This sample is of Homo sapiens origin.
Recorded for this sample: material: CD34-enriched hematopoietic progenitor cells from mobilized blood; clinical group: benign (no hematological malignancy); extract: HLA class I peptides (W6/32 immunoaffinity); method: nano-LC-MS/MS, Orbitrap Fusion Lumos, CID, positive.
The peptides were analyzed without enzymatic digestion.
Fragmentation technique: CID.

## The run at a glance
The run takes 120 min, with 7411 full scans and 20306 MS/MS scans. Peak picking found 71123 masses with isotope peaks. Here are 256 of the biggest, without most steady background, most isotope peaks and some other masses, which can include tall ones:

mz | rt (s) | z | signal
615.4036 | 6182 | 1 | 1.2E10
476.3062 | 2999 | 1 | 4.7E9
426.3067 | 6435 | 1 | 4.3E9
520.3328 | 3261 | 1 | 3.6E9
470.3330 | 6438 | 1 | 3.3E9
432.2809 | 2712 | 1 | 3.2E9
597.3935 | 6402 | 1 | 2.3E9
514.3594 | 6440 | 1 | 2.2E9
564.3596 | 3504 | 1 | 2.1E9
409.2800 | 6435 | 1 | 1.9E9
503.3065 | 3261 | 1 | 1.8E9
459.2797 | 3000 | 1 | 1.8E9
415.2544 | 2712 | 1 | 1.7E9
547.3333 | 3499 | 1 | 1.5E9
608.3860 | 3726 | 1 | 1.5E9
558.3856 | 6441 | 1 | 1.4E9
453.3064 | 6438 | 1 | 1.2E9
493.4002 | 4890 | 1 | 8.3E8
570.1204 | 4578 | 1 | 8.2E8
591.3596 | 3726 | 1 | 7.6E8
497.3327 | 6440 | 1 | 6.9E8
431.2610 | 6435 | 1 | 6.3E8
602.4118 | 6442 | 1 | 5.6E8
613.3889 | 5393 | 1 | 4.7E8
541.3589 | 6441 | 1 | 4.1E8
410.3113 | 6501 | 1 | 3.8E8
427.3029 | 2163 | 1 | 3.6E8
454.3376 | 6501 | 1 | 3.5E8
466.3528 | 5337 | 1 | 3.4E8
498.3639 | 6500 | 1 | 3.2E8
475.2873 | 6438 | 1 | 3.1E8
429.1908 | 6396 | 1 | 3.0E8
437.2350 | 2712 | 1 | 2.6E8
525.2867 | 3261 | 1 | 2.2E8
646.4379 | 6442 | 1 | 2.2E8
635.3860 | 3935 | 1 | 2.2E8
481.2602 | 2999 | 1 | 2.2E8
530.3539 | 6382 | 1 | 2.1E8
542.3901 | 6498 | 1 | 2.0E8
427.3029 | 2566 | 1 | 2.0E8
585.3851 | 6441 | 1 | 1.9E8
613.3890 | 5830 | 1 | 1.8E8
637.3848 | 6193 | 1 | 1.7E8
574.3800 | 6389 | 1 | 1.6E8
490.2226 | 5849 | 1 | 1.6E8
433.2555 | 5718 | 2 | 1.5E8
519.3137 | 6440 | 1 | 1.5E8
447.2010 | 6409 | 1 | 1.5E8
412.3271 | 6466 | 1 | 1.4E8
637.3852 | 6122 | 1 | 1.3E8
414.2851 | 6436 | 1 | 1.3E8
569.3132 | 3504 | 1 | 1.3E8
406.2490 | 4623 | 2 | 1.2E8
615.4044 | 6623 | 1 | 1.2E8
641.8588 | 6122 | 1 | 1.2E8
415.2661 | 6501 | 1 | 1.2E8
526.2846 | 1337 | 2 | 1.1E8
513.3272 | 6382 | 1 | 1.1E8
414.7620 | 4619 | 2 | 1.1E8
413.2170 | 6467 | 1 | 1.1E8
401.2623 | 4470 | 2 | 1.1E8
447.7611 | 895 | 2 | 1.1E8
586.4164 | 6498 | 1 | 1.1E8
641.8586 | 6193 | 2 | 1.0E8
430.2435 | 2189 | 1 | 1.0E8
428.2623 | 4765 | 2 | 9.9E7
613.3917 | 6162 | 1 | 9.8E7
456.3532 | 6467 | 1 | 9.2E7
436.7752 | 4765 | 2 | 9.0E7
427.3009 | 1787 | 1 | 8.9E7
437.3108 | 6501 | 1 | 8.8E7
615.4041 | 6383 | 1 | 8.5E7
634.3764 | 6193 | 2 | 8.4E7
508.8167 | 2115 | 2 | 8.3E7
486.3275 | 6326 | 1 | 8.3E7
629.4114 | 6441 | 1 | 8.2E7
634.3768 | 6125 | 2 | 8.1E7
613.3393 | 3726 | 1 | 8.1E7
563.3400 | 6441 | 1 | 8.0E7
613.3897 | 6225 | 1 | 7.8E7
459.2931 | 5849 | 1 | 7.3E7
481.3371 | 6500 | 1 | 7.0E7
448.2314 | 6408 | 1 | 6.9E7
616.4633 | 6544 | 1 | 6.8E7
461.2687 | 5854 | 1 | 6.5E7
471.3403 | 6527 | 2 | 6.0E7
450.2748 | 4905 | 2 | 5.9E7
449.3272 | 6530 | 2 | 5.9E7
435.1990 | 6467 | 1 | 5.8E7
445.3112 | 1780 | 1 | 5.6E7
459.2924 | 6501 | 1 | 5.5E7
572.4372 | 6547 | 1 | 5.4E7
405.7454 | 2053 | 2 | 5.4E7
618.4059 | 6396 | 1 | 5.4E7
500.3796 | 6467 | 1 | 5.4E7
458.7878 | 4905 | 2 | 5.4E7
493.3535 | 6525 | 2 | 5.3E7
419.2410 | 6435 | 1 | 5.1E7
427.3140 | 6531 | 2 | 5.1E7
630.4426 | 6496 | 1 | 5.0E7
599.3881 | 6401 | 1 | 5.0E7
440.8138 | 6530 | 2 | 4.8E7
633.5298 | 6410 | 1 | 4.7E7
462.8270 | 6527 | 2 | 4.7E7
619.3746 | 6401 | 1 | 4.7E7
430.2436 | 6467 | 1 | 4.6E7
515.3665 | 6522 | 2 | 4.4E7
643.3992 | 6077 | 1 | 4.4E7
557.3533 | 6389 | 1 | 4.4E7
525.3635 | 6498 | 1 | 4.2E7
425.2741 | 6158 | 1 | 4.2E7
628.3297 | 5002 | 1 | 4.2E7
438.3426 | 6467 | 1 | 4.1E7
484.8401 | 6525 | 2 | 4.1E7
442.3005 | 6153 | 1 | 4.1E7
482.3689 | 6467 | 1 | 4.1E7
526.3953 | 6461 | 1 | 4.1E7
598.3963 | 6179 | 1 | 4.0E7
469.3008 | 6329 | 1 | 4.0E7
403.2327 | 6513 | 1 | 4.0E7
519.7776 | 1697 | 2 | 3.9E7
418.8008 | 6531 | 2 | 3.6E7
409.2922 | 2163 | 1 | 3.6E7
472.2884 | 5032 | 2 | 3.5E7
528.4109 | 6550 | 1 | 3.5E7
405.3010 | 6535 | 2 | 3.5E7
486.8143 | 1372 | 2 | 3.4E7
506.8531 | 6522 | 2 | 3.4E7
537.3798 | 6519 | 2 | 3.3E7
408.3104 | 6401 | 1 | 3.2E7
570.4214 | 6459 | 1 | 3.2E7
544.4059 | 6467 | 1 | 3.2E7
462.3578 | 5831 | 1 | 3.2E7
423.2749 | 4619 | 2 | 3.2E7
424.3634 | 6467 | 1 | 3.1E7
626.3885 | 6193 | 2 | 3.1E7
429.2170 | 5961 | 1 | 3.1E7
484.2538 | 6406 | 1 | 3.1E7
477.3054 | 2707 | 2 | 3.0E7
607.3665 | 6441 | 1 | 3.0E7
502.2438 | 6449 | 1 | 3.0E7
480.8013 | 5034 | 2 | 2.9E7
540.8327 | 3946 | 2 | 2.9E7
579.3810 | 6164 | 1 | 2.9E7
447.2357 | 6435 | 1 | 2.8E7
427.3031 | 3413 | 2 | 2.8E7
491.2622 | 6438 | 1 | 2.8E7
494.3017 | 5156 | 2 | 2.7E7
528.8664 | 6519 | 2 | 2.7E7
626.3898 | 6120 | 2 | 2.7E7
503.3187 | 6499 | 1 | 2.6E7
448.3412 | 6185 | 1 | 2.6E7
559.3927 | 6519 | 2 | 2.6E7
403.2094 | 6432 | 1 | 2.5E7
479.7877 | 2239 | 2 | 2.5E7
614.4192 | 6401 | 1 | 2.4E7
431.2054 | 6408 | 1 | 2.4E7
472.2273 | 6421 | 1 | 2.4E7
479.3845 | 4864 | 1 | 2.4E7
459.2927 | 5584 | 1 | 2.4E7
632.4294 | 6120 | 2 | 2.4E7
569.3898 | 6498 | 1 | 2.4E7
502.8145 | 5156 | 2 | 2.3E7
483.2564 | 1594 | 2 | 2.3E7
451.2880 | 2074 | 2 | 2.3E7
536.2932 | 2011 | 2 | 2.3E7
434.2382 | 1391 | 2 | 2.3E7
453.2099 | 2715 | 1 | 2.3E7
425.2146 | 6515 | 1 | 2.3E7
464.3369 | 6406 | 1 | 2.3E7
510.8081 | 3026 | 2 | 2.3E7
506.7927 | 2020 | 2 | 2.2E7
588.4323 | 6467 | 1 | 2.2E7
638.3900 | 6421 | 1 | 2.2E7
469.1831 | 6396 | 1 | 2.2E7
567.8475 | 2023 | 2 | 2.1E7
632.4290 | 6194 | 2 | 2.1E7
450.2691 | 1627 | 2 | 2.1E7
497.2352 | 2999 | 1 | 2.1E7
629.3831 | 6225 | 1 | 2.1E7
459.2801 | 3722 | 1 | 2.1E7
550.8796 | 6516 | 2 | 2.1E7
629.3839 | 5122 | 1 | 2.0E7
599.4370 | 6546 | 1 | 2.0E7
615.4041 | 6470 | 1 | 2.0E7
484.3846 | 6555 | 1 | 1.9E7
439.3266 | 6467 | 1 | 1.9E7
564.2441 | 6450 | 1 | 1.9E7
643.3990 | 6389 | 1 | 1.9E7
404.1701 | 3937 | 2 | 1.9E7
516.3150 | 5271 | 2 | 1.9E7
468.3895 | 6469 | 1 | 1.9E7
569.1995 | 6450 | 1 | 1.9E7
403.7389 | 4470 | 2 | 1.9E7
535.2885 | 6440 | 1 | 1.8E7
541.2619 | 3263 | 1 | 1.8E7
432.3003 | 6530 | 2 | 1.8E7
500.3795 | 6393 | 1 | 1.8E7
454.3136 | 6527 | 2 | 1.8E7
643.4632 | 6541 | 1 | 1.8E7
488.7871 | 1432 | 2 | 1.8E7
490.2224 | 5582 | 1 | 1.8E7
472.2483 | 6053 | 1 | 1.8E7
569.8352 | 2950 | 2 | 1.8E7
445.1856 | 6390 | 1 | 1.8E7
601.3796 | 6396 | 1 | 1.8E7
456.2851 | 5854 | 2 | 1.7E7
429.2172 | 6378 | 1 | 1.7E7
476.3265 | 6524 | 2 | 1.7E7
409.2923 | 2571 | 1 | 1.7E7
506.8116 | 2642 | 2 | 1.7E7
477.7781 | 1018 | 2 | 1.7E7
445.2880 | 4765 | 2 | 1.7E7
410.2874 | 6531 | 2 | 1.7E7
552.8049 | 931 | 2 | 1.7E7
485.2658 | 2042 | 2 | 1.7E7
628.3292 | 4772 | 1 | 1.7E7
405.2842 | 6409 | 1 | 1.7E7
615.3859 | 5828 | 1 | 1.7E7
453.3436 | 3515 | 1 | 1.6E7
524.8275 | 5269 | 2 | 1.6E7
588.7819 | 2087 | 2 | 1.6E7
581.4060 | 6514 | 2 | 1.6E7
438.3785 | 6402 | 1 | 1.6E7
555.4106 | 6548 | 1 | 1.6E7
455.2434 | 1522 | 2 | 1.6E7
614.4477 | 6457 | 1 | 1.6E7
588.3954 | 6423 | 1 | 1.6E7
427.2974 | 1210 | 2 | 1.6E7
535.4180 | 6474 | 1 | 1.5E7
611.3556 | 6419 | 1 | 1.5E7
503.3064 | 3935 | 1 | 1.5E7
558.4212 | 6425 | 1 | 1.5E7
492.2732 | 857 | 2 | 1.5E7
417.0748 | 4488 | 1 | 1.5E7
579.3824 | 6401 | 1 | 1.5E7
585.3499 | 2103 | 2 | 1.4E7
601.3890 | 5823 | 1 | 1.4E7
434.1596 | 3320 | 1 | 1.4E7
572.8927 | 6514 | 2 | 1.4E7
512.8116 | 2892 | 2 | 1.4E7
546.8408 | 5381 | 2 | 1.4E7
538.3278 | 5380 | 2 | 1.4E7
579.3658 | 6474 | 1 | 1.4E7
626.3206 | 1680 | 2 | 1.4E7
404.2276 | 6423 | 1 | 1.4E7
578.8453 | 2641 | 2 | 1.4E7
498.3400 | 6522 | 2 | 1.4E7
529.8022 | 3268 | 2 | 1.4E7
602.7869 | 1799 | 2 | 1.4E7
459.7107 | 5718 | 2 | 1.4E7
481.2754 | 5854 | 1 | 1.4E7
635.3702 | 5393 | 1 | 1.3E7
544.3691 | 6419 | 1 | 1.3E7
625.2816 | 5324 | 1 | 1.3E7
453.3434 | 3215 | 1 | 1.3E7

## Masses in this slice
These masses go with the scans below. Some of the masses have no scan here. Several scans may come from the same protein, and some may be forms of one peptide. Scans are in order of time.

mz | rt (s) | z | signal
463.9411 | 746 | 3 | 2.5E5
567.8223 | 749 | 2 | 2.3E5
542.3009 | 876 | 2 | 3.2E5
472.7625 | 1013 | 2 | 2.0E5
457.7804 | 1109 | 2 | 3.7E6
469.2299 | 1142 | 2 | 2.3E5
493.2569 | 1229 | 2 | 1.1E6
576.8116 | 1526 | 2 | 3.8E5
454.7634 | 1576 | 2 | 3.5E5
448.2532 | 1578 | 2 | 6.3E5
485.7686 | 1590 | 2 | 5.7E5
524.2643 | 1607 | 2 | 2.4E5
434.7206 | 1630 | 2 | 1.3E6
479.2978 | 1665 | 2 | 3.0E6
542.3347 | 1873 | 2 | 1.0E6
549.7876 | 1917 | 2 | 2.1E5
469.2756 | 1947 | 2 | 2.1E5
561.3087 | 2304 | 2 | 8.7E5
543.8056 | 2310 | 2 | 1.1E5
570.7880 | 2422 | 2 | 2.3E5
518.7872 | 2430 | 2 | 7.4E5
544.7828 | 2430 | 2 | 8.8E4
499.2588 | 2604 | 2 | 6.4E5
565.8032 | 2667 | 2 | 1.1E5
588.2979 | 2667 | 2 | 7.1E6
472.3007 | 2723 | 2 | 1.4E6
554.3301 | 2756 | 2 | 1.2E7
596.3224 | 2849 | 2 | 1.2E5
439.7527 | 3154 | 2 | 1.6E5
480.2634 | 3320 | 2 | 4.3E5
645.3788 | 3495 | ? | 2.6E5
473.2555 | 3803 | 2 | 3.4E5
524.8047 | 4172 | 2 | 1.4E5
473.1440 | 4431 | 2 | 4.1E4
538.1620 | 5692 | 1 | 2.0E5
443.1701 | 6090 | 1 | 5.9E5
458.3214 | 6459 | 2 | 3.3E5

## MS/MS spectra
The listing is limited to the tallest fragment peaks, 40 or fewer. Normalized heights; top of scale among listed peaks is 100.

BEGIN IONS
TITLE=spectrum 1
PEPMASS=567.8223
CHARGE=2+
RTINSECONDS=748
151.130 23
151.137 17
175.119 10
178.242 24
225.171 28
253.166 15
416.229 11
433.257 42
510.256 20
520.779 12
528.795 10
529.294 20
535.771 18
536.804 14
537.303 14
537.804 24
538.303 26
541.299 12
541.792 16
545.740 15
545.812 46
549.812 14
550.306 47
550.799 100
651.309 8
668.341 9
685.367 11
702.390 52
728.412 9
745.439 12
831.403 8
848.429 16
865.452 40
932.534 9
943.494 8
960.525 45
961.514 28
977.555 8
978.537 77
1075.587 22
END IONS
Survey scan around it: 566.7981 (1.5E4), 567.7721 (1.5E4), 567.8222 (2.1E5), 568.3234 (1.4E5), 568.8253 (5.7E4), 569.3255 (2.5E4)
Call: RIYPSKTNR
Estimated probability: 0.99
Source protein: WAS/WASL-interacting protein family member 2 (WIPF2, Q8TF74)
Peaks accounted for: 978.537 -> y8, 702.390 -> y6, 960.525 -> b8, 433.257 -> b3, 865.452 -> y7, 961.514 -> y8-NH3, 848.429 -> y7-NH3, 253.166 -> b2-NH3, 745.439 -> b6, 416.229 -> b3-NH3, 685.367 -> y6-NH3, 175.119 -> y1, 932.534 -> a8, 728.412 -> b6-NH3, 943.494 -> b8-NH3

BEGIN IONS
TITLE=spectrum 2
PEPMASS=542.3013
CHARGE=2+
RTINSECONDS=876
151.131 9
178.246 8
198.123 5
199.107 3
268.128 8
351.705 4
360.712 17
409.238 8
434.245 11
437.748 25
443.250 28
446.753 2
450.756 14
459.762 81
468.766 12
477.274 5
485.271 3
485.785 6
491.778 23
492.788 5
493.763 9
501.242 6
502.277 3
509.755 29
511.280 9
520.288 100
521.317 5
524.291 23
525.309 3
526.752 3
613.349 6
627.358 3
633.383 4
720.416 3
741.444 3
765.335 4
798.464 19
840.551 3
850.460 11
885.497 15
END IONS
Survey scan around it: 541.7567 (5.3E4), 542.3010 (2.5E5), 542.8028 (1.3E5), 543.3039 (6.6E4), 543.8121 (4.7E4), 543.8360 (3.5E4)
Call: TPSGKRYKF
Estimated probability: 0.99
Source protein: Lymphocyte-specific protein 1 (LSP1, P33241)
Peaks accounted for: 459.762 -> b8²⁺, 443.250 -> y7²⁺, 491.778 -> y8²⁺, 798.464 -> y6, 885.497 -> y7, 450.756 -> b8-H2O²⁺, 434.245 -> y7-H2O²⁺, 268.128 -> b3-H2O, 613.349 -> y4, 199.107 -> b2, 627.358 -> b6, 741.444 -> y5

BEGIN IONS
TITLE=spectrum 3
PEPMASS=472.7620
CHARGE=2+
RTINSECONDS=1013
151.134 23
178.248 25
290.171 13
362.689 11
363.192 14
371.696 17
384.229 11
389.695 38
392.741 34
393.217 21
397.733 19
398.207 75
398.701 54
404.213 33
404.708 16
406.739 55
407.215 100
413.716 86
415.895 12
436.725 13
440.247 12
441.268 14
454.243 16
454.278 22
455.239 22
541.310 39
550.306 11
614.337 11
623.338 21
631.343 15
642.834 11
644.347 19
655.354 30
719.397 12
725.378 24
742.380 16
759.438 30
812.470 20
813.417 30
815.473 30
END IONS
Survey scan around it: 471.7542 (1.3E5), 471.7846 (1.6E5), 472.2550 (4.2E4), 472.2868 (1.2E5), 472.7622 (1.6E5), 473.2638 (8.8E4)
Call: NAKQVNSAL
Estimated probability: 0.99
Source protein: REST corepressor 3 (RCOR3, Q9P2K3)
Peaks accounted for: 407.215 -> b8²⁺, 398.207 -> b8-H2O²⁺, 406.739 -> y8-H2O²⁺, 398.701 -> b8-NH3²⁺, 541.310 -> b5, 404.213 -> y4, 813.417 -> b8, 655.354 -> b6, 759.438 -> y7, 812.470 -> y8-H2O, 371.696 -> b7²⁺, 742.380 -> b7, 631.343 -> y6, 290.171 -> y3, 362.689 -> b7-H2O²⁺

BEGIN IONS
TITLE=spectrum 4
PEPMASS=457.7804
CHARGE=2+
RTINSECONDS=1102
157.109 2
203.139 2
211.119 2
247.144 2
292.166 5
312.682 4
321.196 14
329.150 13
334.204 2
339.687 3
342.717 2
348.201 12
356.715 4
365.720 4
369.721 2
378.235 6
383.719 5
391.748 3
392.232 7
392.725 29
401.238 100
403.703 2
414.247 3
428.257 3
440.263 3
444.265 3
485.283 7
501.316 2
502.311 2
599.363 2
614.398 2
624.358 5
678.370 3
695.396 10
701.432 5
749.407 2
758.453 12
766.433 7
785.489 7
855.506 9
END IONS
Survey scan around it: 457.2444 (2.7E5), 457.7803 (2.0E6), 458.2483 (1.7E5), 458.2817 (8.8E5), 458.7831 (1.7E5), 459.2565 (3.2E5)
Call: RGSLARAAL
Estimated probability: 0.99
Source protein: Small ribosomal subunit protein eS25 (RPS25, P62851)
Peaks accounted for: 321.196 -> b6²⁺, 348.201 -> b7-NH3²⁺, 758.453 -> y8, 695.396 -> b7-NH3, 766.433 -> b8-NH3, 392.232 -> b8²⁺, 485.283 -> b5, 701.432 -> y7, 383.719 -> b8-NH3²⁺, 624.358 -> b6-NH3, 312.682 -> b6-NH3²⁺, 356.715 -> b7²⁺, 414.247 -> b4, 203.139 -> y2, 614.398 -> y6, 501.316 -> y5

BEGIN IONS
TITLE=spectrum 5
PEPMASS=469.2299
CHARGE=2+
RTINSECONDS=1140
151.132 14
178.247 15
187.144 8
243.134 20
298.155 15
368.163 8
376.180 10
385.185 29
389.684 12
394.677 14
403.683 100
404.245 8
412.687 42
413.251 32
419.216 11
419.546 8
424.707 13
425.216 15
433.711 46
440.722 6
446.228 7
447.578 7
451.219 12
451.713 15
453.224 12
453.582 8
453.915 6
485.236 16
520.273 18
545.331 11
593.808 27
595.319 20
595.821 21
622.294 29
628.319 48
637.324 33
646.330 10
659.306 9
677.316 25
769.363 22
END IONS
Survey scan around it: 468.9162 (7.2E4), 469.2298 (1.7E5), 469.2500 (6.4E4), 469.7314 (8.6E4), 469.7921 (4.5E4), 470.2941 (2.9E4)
Call: APFHSHEL
Estimated probability: 0.99
Source protein: Tensin-3 (TNS3, Q68CZ2)
Peaks accounted for: 403.683 -> b7²⁺, 433.711 -> y7²⁺, 622.294 -> y5, 385.185 -> y6²⁺, 677.316 -> b6, 769.363 -> y6, 243.134 -> y2-H2O, 485.236 -> y4, 298.155 -> b3-H2O, 394.677 -> b7-H2O²⁺, 424.707 -> y7-H2O²⁺, 453.224 -> b4, 376.180 -> y6-H2O²⁺, 659.306 -> b6-H2O

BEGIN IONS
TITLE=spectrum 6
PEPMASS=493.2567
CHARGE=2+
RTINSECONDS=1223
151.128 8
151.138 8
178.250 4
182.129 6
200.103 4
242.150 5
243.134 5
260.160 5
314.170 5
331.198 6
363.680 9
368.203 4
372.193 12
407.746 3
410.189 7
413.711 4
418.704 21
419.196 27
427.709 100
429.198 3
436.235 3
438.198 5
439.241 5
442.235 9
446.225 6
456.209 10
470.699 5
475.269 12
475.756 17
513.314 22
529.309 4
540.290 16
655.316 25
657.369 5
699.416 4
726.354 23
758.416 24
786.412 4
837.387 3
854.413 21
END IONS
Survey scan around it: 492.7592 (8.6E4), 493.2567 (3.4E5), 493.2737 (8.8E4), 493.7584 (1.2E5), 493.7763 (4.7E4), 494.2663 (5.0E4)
Call: NPRATDAQL
Estimated probability: 0.99
Source protein: Lipopolysaccharide-responsive and beige-like anchor protein (LRBA, P50851)
Peaks accounted for: 427.709 -> b8²⁺, 419.196 -> b8-NH3²⁺, 655.316 -> b6, 726.354 -> b7, 418.704 -> b8-H2O²⁺, 854.413 -> b8, 540.290 -> b5, 363.680 -> b7²⁺, 446.225 -> y4, 331.198 -> y3, 243.134 -> y2-NH3, 314.170 -> y3-NH3, 439.241 -> b4, 242.150 -> y2-H2O, 260.160 -> y2, 368.203 -> b3, 200.103 -> internal AQ, 429.198 -> y4-NH3, 837.387 -> b8-NH3, 436.235 -> y8²⁺

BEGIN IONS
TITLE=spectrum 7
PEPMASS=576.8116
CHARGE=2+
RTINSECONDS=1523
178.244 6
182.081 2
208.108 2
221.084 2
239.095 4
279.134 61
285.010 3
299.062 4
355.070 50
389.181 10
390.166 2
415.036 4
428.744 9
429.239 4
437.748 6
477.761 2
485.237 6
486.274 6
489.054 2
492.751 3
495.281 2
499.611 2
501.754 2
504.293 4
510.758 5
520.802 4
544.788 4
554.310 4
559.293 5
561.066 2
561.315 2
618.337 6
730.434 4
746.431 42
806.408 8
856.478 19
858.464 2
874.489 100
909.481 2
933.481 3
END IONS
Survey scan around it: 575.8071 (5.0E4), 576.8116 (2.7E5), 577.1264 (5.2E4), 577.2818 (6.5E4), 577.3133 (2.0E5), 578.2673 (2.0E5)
Call: SRFLNKQPY
Estimated probability: 0.99
Source protein: Lysosomal protective protein (CTSA, P10619)
Peaks accounted for: 874.489 -> b7, 279.134 -> y2, 746.431 -> b6, 856.478 -> b7-H2O, 389.181 -> y3-H2O, 428.744 -> b7-H2O²⁺, 486.274 -> b8²⁺, 618.337 -> b5, 437.748 -> b7²⁺, 504.293 -> b4, 429.239 -> b7-NH3²⁺, 390.166 -> y3-NH3, 182.081 -> y1, 477.761 -> b8-NH3²⁺, 909.481 -> y7

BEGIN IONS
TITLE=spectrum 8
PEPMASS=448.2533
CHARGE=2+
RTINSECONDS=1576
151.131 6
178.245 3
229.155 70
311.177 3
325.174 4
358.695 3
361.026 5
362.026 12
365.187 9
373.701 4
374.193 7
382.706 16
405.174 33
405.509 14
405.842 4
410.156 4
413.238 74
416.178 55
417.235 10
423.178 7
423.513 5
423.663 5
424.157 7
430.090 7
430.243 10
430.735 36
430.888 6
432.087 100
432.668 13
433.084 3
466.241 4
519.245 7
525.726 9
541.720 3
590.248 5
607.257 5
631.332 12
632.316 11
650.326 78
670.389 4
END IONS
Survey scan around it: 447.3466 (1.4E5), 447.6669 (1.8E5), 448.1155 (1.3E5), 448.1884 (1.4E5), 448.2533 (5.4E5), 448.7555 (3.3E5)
Call: QPRTPSPL
Estimated probability: 0.90
Source protein: Lymphocyte-specific protein 1 (LSP1, P33241)
Peaks accounted for: 650.326 -> b6-NH3, 413.238 -> y4, 229.155 -> y2, 382.706 -> b7²⁺, 365.187 -> b3-NH3, 374.193 -> b7-NH3²⁺, 325.174 -> b6-H2O²⁺, 670.389 -> y6, 373.701 -> b7-H2O²⁺, 466.241 -> b4-NH3

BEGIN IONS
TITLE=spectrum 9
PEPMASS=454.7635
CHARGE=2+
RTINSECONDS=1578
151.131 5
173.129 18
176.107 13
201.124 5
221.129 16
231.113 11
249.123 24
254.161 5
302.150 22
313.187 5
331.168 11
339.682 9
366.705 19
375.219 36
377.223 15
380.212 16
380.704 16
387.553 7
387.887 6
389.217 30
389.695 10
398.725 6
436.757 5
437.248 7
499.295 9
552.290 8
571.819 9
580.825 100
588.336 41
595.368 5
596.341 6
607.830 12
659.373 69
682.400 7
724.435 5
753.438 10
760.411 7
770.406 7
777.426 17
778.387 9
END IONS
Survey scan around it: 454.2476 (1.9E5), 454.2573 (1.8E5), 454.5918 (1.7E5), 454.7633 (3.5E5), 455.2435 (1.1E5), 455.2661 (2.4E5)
Call: SPKPNGPVL
Estimated probability: 0.99
Source protein: Transcription intermediary factor 1-alpha (TRIM24, O15164)
Peaks accounted for: 389.217 -> b8²⁺, 777.426 -> b8, 380.212 -> b8-H2O²⁺, 380.704 -> b8-NH3²⁺, 331.168 -> b7-NH3²⁺, 339.682 -> b7²⁺, 437.248 -> internal PKPN, 596.341 -> y6, 724.435 -> y7, 313.187 -> b3

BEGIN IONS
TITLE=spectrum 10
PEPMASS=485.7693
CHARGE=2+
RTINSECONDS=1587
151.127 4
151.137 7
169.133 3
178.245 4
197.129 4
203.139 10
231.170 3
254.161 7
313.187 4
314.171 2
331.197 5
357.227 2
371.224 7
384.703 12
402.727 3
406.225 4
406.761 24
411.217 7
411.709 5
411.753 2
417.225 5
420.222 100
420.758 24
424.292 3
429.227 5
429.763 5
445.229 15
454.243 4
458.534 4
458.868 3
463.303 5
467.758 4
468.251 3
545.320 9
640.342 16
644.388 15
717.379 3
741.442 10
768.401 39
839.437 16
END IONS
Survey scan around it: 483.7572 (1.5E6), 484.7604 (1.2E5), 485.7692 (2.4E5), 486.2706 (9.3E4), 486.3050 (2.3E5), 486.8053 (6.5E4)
Call: RPTEGVQAL
Estimated probability: 0.99
Source protein: Calcium-independent phospholipase A2-gamma (PNPLA8, Q9NP80)
Peaks accounted for: 420.222 -> b8²⁺, 768.401 -> b7, 640.342 -> b6, 839.437 -> b8, 384.703 -> b7²⁺, 203.139 -> y2, 411.217 -> b8-H2O²⁺, 254.161 -> b2, 331.197 -> y3, 411.709 -> b8-NH3²⁺, 313.187 -> y3-H2O, 717.379 -> y7, 314.171 -> y3-NH3

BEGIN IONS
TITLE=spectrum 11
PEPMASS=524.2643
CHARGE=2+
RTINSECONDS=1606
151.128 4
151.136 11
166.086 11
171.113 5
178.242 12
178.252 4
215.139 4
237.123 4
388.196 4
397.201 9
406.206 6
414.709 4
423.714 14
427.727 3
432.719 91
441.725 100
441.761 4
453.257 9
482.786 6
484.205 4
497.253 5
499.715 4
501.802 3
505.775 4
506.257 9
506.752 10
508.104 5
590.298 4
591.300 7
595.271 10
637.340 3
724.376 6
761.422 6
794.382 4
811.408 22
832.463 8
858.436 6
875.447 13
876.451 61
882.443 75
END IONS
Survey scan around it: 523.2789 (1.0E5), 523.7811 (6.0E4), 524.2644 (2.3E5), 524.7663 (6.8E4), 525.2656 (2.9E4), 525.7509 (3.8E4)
Call: RPQAPSSSAF
Estimated probability: 0.99
Source protein: Zinc finger protein 219 (ZNF219, Q9P2Y4)
Peaks accounted for: 441.725 -> b9²⁺, 432.719 -> b9-H2O²⁺, 882.443 -> b9, 811.408 -> b8, 166.086 -> y1, 595.271 -> y6, 453.257 -> b4, 397.201 -> b8-H2O²⁺, 406.206 -> b8²⁺, 724.376 -> b7, 237.123 -> y2, 637.340 -> b6

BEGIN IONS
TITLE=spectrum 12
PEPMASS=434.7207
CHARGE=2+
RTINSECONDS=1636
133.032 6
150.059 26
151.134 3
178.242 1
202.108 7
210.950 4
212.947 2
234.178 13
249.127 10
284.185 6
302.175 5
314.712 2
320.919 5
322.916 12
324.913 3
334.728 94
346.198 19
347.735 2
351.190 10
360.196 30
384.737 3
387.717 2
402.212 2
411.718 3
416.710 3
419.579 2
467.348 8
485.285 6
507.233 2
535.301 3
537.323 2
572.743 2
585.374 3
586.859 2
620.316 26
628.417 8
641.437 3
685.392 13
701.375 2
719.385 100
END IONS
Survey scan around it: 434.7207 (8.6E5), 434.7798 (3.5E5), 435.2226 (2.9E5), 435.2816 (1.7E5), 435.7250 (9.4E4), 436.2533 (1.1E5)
Call: SPHGGALVM
Estimated probability: 0.90
Source protein: Integrator complex subunit 1 (INTS1, Q8N201)
Peaks accounted for: 719.385 -> b8, 360.196 -> b8²⁺, 620.316 -> b7, 150.059 -> y1, 249.127 -> y2, 351.190 -> b8-H2O²⁺, 507.233 -> b6, 701.375 -> b8-H2O

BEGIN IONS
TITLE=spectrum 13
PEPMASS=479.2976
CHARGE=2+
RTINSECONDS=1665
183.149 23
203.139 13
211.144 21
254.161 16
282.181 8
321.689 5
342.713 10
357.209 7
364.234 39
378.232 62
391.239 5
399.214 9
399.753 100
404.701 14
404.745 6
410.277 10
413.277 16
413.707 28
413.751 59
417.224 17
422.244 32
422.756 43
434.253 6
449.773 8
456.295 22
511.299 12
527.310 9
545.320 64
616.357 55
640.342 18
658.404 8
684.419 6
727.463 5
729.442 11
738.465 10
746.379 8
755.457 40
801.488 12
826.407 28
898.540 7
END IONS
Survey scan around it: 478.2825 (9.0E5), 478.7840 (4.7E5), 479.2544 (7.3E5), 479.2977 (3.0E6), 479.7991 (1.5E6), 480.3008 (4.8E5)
Call: RPYKPIAL
Estimated probability: 0.99
Source protein: Metastasis-associated protein MTA1 (MTA1, Q13330)
Peaks accounted for: 545.320 -> b4, 378.232 -> b6²⁺, 413.751 -> b7²⁺, 755.457 -> b6, 417.224 -> b3, 254.161 -> b2, 413.277 -> y4, 203.139 -> y2, 801.488 -> y7, 410.277 -> internal KPIA, 399.214 -> b3-H2O, 527.310 -> b4-H2O, 282.181 -> internal PIA, 404.745 -> b7-H2O²⁺, 727.463 -> a6, 321.689 -> b5²⁺

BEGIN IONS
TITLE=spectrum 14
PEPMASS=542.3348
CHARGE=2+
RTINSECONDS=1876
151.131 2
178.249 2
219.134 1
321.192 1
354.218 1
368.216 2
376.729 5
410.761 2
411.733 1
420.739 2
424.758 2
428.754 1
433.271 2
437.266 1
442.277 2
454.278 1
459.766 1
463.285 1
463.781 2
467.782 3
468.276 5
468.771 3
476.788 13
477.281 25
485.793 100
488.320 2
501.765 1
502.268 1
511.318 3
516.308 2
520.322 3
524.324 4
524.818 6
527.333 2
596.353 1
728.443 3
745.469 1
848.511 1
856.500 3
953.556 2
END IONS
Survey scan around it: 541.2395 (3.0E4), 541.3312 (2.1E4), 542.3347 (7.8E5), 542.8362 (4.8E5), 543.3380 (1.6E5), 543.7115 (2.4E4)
Call: LPQTRRISL
Estimated probability: 0.99
Source protein: Lipopolysaccharide-responsive and beige-like anchor protein (LRBA, P50851)
Peaks accounted for: 485.793 -> y8²⁺, 477.281 -> y8-NH3²⁺, 476.788 -> b8²⁺, 376.729 -> b6²⁺, 468.276 -> b8-NH3²⁺, 728.443 -> y6-NH3, 856.500 -> y7-NH3, 467.782 -> b8-H2O²⁺, 488.320 -> y4, 368.216 -> b6-NH3²⁺, 953.556 -> y8-NH3, 424.758 -> b7-NH3²⁺, 433.271 -> b7²⁺, 848.511 -> b7-NH3, 428.754 -> y7-NH3²⁺, 437.266 -> y7²⁺, 745.469 -> y6, 219.134 -> y2, 321.192 -> b3-H2O, 596.353 -> b5

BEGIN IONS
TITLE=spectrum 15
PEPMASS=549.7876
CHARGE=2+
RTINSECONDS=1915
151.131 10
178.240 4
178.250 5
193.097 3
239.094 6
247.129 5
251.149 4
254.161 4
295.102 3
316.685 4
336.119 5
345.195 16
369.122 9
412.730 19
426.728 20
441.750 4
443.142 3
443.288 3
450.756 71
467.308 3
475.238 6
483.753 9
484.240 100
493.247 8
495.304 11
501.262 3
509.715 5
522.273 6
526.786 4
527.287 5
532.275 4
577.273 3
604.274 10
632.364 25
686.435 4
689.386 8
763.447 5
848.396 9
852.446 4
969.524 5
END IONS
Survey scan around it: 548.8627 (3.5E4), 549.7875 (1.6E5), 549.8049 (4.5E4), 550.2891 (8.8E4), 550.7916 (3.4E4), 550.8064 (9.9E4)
Call: RPQIHGYDL
Estimated probability: 0.98
Source protein: Elongator complex protein 2 (ELP2, Q6IA86)
Peaks accounted for: 484.240 -> b8²⁺, 632.364 -> b5, 426.728 -> b7²⁺, 345.195 -> b6²⁺, 495.304 -> b4, 604.274 -> y5, 689.386 -> b6, 475.238 -> b8-H2O²⁺, 336.119 -> internal GYD, 247.129 -> y2, 254.161 -> b2, 852.446 -> b7, 251.149 -> internal IH, 316.685 -> b5²⁺, 467.308 -> a4

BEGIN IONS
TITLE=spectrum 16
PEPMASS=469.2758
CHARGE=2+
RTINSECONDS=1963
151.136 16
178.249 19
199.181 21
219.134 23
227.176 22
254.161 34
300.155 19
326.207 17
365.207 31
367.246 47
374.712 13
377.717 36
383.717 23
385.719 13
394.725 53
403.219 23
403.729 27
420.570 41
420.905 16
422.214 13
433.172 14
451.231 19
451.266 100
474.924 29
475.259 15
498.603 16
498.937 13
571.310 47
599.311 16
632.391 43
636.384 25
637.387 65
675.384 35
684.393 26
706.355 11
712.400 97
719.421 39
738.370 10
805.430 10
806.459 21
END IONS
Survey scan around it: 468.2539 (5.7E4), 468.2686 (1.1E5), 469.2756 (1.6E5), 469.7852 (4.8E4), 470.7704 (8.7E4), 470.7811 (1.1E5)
Call: RPLPPASSL
Estimated probability: 0.99
Source protein: PML-RARA-regulated adapter molecule 1 (PRAM1, Q96QH2)
Peaks accounted for: 394.725 -> b8-H2O²⁺, 367.246 -> b3, 571.310 -> y6, 632.391 -> b6, 719.421 -> b7, 254.161 -> b2, 403.729 -> b8²⁺, 684.393 -> y7, 219.134 -> y2, 806.459 -> b8

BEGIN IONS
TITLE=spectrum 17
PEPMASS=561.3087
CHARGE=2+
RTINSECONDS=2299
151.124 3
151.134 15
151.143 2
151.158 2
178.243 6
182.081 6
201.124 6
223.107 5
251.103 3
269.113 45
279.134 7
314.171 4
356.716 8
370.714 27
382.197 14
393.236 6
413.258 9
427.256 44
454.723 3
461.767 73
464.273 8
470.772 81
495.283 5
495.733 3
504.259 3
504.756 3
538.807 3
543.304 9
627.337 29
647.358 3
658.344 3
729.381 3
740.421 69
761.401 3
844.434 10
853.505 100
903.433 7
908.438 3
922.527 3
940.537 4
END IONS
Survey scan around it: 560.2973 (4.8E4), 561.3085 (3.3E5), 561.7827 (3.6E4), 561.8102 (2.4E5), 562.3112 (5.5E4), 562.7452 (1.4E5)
Call: RVHAYIISY
Estimated probability: 0.99
Source protein: EH domain-containing protein 2 (EHD2, Q9NZN4)
Peaks accounted for: 853.505 -> b7, 470.772 -> b8²⁺, 461.767 -> b8-H2O²⁺, 740.421 -> b6, 269.113 -> y2, 427.256 -> b7²⁺, 627.337 -> b5, 370.714 -> b6²⁺, 382.197 -> y3, 464.273 -> b4, 182.081 -> y1, 393.236 -> b3, 201.124 -> internal IS, 495.283 -> y4, 940.537 -> b8, 314.171 -> b5²⁺, 729.381 -> y6, 251.103 -> y2-H2O, 658.344 -> y5, 922.527 -> b8-H2O

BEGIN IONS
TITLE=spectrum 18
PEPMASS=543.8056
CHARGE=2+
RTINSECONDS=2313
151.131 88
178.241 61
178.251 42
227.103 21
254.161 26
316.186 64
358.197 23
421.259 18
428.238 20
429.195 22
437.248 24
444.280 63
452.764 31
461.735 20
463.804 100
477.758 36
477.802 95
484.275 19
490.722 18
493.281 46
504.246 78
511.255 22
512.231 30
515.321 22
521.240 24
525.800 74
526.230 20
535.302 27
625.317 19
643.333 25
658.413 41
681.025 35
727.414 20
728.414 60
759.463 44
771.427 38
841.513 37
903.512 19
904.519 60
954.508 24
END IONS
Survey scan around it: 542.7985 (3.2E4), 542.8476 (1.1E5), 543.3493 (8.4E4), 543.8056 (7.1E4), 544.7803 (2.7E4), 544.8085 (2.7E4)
Call: TPETTLKPSL
Estimated probability: 0.99
Source protein: Hematopoietic progenitor cell antigen CD34 (CD34, P28906)
Peaks accounted for: 316.186 -> y3, 444.280 -> y4, 493.281 -> y9²⁺, 759.463 -> y7, 658.413 -> y6, 771.427 -> b7, 512.231 -> b5-H2O, 643.333 -> b6, 429.195 -> b4, 484.275 -> y9-H2O²⁺, 625.317 -> b6-H2O

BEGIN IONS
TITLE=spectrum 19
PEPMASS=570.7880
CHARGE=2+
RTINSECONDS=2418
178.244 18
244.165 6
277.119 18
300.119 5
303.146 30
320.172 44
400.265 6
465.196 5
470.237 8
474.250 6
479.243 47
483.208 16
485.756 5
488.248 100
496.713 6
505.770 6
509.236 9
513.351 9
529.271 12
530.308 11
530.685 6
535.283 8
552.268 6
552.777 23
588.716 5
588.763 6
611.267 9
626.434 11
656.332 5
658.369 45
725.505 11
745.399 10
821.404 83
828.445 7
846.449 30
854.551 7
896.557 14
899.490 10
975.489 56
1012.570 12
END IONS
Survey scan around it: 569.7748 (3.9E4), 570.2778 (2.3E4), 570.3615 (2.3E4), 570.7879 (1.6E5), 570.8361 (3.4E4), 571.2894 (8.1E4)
Call: YRPLQSTEF
Estimated probability: 0.99
Source protein: 1-phosphatidylinositol 3-phosphate 5-kinase (PIKFYVE, Q9Y2I7)
Peaks accounted for: 488.248 -> b8²⁺, 821.404 -> y7, 975.489 -> b8, 479.243 -> b8-H2O²⁺, 658.369 -> b5, 320.172 -> b2, 846.449 -> b7, 303.146 -> b2-NH3, 277.119 -> y2-H2O, 483.208 -> y4, 530.308 -> b4, 745.399 -> b6, 611.267 -> y5, 465.196 -> y4-H2O

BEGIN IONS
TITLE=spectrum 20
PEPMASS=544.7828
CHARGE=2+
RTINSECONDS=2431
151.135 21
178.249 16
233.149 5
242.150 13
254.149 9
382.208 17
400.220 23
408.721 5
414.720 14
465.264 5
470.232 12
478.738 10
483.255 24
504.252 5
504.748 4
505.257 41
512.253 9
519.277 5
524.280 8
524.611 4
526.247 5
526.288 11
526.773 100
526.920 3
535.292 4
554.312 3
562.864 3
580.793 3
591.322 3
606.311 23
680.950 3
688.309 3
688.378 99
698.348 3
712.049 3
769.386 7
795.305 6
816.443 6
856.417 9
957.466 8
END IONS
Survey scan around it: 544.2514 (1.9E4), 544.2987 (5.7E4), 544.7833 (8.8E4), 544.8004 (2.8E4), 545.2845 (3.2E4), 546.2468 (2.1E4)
Call: APSNLSQASTL
Estimated probability: 0.90
Source protein: E3 ubiquitin-protein ligase HUWE1 (HUWE1, Q7Z6Z7)
Peaks accounted for: 483.255 -> b5, 606.311 -> y6, 856.417 -> b9, 957.466 -> b10, 769.386 -> b8, 233.149 -> y2, 519.277 -> y5, 698.348 -> b7
Apparently also in the isolation window: GTLQPPFTAR (2+), giving 400.220 -> b4, 591.322 -> y5, 688.378 -> y6, 816.443 -> y7

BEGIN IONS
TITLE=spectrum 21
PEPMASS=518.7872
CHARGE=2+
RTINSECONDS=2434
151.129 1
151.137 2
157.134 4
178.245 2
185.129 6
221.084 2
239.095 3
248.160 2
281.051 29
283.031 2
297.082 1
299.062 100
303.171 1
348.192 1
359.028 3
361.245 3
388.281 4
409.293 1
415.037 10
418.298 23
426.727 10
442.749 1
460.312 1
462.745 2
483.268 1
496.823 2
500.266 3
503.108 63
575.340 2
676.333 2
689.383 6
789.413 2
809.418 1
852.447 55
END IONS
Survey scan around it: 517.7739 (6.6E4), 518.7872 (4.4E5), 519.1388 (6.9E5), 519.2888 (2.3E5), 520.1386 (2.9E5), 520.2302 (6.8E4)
Call: AIYNDVLTK
Estimated probability: 0.99
Source protein: Transcriptional regulator ATRX (ATRX, P46100)
Peaks accounted for: 852.447 -> y7, 426.727 -> y7²⁺, 689.383 -> y6, 185.129 -> b2, 157.134 -> a2, 361.245 -> y3, 248.160 -> y2, 789.413 -> b7, 575.340 -> y5, 676.333 -> b6, 483.268 -> y8²⁺, 348.192 -> b3, 460.312 -> y4

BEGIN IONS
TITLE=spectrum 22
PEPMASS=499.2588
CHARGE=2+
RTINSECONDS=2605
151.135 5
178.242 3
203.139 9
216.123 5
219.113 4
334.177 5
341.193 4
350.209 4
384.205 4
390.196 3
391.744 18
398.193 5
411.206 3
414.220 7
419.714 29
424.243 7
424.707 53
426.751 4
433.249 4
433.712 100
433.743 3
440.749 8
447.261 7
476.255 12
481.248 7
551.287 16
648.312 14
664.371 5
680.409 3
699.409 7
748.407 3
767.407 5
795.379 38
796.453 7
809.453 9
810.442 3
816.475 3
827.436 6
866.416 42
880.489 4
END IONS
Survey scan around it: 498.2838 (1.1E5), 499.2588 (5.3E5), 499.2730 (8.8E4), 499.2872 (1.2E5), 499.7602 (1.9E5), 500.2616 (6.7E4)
Call: SPRSGYFAL
Estimated probability: 0.99
Source protein: U3 small nucleolar RNA-associated protein 18 homolog (UTP18, Q9Y5J1)
Peaks accounted for: 433.712 -> b8²⁺, 424.707 -> b8-H2O²⁺, 866.416 -> b8, 795.379 -> b7, 648.312 -> b6, 203.139 -> y2, 398.193 -> b7²⁺, 219.113 -> internal FA, 341.193 -> b3, 350.209 -> y3

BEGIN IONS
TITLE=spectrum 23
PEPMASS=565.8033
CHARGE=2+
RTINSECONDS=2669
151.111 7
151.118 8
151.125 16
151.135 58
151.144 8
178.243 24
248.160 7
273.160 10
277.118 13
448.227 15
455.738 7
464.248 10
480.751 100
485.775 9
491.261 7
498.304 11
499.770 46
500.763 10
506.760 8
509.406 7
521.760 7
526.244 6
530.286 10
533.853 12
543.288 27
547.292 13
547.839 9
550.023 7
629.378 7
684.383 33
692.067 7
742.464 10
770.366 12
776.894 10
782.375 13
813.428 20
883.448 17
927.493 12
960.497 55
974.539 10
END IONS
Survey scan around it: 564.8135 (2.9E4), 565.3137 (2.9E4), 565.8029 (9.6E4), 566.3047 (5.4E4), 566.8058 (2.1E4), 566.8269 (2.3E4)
Call: AVFEWHITK
Estimated probability: 0.99
Source protein: Peroxisomal multifunctional enzyme type 2 (HSD17B4, P51659)
Peaks accounted for: 480.751 -> y7²⁺, 960.497 -> y7, 684.383 -> y5, 813.428 -> y6, 883.448 -> b7, 770.366 -> b6, 498.304 -> y4, 530.286 -> y8²⁺, 248.160 -> y2

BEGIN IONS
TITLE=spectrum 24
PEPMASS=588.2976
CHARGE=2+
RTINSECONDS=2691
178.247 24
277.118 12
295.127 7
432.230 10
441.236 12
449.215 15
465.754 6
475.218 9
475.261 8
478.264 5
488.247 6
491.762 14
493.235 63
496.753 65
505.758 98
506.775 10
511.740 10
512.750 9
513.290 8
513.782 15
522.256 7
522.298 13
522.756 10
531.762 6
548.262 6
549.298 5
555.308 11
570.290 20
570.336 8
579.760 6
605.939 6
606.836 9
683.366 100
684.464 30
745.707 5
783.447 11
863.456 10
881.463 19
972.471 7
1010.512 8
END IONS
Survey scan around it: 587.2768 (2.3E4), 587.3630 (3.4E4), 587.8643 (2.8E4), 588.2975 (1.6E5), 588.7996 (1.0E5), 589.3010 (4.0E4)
Call: LPRGMQPTEF
Estimated probability: 0.99
Source protein: Proteasome subunit beta type-8 (PSMB8, P28062)
Peaks accounted for: 683.366 -> b6, 505.758 -> b9²⁺, 496.753 -> b9-H2O²⁺, 493.235 -> y4, 881.463 -> b8, 441.236 -> b8²⁺, 277.118 -> y2-H2O, 555.308 -> b5, 863.456 -> b8-H2O, 522.756 -> y9-H2O²⁺, 432.230 -> b8-H2O²⁺, 475.218 -> y4-H2O, 1010.512 -> b9, 295.127 -> y2, 531.762 -> y9²⁺

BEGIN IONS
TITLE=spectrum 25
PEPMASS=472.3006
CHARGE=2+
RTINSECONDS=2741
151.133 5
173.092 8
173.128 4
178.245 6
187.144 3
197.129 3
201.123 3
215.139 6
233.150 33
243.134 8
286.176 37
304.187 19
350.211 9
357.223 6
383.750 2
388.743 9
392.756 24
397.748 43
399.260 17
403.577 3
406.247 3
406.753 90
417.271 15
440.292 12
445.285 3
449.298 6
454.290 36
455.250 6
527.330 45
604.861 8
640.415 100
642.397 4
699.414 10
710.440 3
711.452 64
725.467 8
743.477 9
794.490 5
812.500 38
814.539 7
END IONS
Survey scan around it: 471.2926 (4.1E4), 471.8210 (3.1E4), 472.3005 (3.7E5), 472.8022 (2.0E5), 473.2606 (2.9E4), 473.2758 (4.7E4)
Call: TVRAVIATL
Estimated probability: 0.99
Source protein: Integrator complex subunit 1 (INTS1, Q8N201)
Peaks accounted for: 640.415 -> b6, 406.753 -> b8²⁺, 711.452 -> b7, 527.330 -> b5, 397.748 -> b8-H2O²⁺, 812.500 -> b8, 286.176 -> y3-H2O, 233.150 -> y2, 304.187 -> y3, 399.260 -> y4-H2O, 417.271 -> y4, 743.477 -> y7, 725.467 -> y7-H2O, 173.092 -> internal AT, 215.139 -> y2-H2O, 357.223 -> b3, 794.490 -> b8-H2O, 173.128 -> a2, 201.123 -> b2

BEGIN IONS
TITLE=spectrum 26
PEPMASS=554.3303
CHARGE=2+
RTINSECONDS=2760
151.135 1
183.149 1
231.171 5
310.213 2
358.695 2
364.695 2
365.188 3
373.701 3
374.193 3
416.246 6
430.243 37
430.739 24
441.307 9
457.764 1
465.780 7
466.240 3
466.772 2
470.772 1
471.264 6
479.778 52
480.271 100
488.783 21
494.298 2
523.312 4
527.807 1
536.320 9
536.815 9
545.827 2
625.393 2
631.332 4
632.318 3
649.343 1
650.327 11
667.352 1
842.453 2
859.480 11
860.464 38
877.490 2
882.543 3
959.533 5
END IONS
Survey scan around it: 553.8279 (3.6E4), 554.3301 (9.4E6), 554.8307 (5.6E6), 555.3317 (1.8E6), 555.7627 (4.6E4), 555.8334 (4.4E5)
Relative to scan 8, the neutral mass is about 212.15 Da heavier. Moved by the same mass, divided by the ion's charge: scan 8's b7²⁺ to 488.783 (b9²⁺ here), y2 to 441.307 (y4 here), y4 to 625.393 (y6 here), y6 to 882.543 (y8 here).
Call: QPRTPSPLVL
Estimated probability: 0.99
Source protein: Lymphocyte-specific protein 1 (LSP1, P33241)
Peaks accounted for: 480.271 -> b9-NH3²⁺, 479.778 -> b9-H2O²⁺, 860.464 -> b8-NH3, 430.243 -> b8-H2O²⁺, 430.739 -> b8-NH3²⁺, 488.783 -> b9²⁺, 650.327 -> b6-NH3, 859.480 -> b8-H2O, 441.307 -> y4, 959.533 -> b9-NH3, 231.171 -> y2, 466.240 -> b4-NH3, 374.193 -> b7-NH3²⁺, 882.543 -> y8, 373.701 -> b7-H2O²⁺, 494.298 -> internal PSPLV, 625.393 -> y6, 877.490 -> b8, 310.213 -> internal PLV, 667.352 -> b6, 649.343 -> b6-H2O

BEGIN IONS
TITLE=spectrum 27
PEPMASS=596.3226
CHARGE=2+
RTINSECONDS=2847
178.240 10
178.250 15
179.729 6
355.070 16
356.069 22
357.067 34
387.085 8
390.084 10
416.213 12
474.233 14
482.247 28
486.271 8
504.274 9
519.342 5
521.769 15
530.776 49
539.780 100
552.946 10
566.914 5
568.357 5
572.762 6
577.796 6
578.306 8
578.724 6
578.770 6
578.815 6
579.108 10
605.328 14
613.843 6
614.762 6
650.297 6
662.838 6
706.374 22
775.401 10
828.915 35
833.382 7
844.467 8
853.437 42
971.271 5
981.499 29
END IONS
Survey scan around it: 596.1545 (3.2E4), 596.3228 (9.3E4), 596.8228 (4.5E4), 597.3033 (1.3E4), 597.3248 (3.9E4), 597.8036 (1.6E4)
Call: LPQFTTRSEL
Estimated probability: 0.99
Source protein: CDKN2AIP N-terminal-like protein (CDKN2AIPNL, Q96HQ2)
Peaks accounted for: 539.780 -> y9²⁺, 530.776 -> b9²⁺, 853.437 -> y7, 981.499 -> y8, 482.247 -> y8-H2O²⁺, 706.374 -> y6, 521.769 -> b9-H2O²⁺, 605.328 -> y5, 474.233 -> internal PQFT, 504.274 -> y4, 486.271 -> b4, 844.467 -> b7

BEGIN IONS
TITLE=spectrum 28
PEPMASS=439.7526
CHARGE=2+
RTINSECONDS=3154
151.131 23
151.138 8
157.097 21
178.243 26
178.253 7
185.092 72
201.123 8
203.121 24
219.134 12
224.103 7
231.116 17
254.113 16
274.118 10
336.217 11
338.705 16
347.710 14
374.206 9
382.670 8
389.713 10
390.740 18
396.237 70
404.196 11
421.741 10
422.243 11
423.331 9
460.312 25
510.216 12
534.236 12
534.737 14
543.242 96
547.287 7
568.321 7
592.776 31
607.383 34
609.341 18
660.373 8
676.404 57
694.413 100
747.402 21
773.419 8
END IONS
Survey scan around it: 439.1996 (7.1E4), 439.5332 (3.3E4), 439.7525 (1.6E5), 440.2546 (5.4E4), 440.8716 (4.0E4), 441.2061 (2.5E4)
Call: SPSFKLSL
Estimated probability: 0.99
Source protein: Serine/threonine-protein phosphatase 4 regulatory subunit 3A (PPP4R3A, Q6IN85)
Peaks accounted for: 694.413 -> y6, 185.092 -> b2, 396.237 -> y7²⁺, 676.404 -> y6-H2O, 607.383 -> y5, 460.312 -> y4, 157.097 -> a2, 747.402 -> b7, 338.705 -> y6-H2O²⁺, 254.113 -> b3-H2O, 347.710 -> y6²⁺, 219.134 -> y2, 374.206 -> b7²⁺, 660.373 -> b6, 201.123 -> y2-H2O, 547.287 -> b5

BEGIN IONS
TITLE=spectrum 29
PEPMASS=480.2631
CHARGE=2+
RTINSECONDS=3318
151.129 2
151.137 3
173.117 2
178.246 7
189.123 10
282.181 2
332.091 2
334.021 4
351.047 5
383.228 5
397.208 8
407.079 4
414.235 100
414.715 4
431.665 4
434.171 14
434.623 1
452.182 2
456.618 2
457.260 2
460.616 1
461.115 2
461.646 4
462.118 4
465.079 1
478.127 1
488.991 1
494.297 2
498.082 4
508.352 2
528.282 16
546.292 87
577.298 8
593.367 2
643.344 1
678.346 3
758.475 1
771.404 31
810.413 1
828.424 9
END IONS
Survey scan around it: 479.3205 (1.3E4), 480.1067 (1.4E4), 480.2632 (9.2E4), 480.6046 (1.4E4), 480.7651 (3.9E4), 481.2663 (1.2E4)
Call: APITYPQGL
Estimated probability: 0.99
Source protein: Ras-related C3 botulinum toxin substrate 2 (RAC2, P15153) (or a close relative)
Peaks accounted for: 414.235 -> y4, 546.292 -> b5, 771.404 -> b7, 528.282 -> b5-H2O, 189.123 -> y2, 828.424 -> b8, 397.208 -> y4-NH3, 577.298 -> y5, 383.228 -> b4, 678.346 -> y6, 282.181 -> b3, 810.413 -> b8-H2O, 643.344 -> b6

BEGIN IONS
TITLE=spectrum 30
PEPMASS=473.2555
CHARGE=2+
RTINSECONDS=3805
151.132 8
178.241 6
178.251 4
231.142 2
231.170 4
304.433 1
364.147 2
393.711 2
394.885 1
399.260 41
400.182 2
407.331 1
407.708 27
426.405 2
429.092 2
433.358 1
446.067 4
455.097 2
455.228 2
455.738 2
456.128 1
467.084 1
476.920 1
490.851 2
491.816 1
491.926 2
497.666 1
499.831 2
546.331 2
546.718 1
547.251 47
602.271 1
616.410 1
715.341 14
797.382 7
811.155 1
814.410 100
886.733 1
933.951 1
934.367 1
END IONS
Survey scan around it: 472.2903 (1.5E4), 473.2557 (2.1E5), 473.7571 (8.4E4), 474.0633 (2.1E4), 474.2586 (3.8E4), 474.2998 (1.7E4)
Call: SPTNFPAVL
Estimated probability: 0.99
Source protein: ATP-binding cassette sub-family A member 2 (ABCA2, Q9BZC7)
Peaks accounted for: 814.410 -> b8, 547.251 -> b5, 399.260 -> y4, 715.341 -> b7, 797.382 -> b8-NH3, 231.170 -> y2, 546.331 -> y5, 400.182 -> b4

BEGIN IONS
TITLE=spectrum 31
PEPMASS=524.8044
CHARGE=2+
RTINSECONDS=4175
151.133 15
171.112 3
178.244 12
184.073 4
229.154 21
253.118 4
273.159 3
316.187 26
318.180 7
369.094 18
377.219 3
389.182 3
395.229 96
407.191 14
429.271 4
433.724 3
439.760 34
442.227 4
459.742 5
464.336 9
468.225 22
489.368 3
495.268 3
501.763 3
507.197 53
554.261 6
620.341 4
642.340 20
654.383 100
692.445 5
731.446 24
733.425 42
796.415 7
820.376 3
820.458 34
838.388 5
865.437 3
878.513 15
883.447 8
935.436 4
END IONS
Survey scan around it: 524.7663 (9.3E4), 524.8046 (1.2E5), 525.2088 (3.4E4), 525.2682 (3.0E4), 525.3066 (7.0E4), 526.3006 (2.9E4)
Call: SPPLPGALSPL
Estimated probability: 0.90
Source protein: Paxillin (PXN, P49023)
Peaks accounted for: 654.383 -> y7, 395.229 -> b4, 733.425 -> b8, 820.458 -> b9, 316.187 -> y3, 229.154 -> y2, 620.341 -> b7, 429.271 -> y4, 377.219 -> b4-H2O
Apparently also in the isolation window: LPFHFPGSF (2+), giving 253.118 -> y2, 407.191 -> y4, 495.268 -> b4, 554.261 -> y5, 642.340 -> b5, 796.415 -> b7, 838.388 -> y7, 883.447 -> b8, 935.436 -> y8

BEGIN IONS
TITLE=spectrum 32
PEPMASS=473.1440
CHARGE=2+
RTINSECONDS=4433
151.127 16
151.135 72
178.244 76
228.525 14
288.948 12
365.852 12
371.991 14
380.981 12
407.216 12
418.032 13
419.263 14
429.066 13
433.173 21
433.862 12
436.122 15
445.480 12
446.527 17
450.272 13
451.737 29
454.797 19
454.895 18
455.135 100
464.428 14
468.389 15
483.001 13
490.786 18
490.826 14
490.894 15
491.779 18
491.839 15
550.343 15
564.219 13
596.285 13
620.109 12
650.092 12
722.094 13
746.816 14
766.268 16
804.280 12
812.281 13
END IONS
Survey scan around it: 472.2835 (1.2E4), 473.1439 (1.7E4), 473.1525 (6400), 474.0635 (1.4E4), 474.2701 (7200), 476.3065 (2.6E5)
Call: unidentified

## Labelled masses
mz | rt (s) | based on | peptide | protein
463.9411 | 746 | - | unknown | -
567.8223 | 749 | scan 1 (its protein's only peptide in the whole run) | RIYPSKTNR | WIPF2 (rests on one peptide)
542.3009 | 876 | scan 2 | TPSGKRYKF | LSP1
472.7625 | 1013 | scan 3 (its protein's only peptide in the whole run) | NAKQVNSAL | RCOR3 (rests on one peptide)
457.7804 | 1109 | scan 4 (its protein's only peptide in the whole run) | RGSLARAAL | RPS25 (rests on one peptide)
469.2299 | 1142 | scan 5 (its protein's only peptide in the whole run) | APFHSHEL | TNS3 (rests on one peptide)
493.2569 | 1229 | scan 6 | NPRATDAQL | LRBA
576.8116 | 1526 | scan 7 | SRFLNKQPY | CTSA
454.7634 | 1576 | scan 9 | SPKPNGPVL | TRIM24
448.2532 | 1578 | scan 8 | QPRTPSPL | LSP1
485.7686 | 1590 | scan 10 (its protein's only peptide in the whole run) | RPTEGVQAL | PNPLA8 (rests on one peptide)
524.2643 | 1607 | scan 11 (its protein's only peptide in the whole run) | RPQAPSSSAF | ZNF219 (rests on one peptide)
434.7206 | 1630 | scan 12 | SPHGGALVM | INTS1
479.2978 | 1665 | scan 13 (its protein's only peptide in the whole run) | RPYKPIAL | MTA1 (rests on one peptide)
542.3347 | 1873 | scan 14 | LPQTRRISL | LRBA
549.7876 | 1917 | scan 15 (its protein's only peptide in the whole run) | RPQIHGYDL | ELP2 (rests on one peptide)
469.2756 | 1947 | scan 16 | RPLPPASSL | PRAM1
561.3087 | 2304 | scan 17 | RVHAYIISY | EHD2
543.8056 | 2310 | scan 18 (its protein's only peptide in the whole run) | TPETTLKPSL | CD34 (rests on one peptide)
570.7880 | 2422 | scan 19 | YRPLQSTEF | PIKFYVE
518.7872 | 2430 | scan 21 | AIYNDVLTK | ATRX
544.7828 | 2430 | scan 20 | APSNLSQASTL | HUWE1
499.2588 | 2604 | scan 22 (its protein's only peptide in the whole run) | SPRSGYFAL | UTP18 (rests on one peptide)
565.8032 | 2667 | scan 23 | AVFEWHITK | HSD17B4
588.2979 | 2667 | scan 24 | LPRGMQPTEF | PSMB8
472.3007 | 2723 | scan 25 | TVRAVIATL | INTS1
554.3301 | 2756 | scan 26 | QPRTPSPLVL | LSP1
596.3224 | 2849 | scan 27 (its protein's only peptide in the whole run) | LPQFTTRSEL | CDKN2AIPNL (rests on one peptide)
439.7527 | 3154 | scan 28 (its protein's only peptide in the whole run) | SPSFKLSL | PPP4R3A (rests on one peptide)
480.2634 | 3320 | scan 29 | APITYPQGL | RAC2 (or a close relative)
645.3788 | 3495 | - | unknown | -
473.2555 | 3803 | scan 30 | SPTNFPAVL | ABCA2
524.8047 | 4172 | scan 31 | SPPLPGALSPL | PXN
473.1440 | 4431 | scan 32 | unknown | -
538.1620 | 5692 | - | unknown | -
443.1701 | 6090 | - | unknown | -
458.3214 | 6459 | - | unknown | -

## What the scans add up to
- Scans 2, 8 and 26: 3 peptides of Lymphocyte-specific protein 1 (LSP1, P33241). These scans cover residues 172-181 and 312-320 of its 339 residues.
- Scans 6 and 14: 2 peptides of Lipopolysaccharide-responsive and beige-like anchor protein (LRBA, P50851). These scans cover residues 422-430 and 2191-2199 of its 2863 residues.
- Scans 12 and 25: 2 peptides of Integrator complex subunit 1 (INTS1, Q8N201). These scans cover residues 1415-1423 and 1520-1528 of its 2190 residues.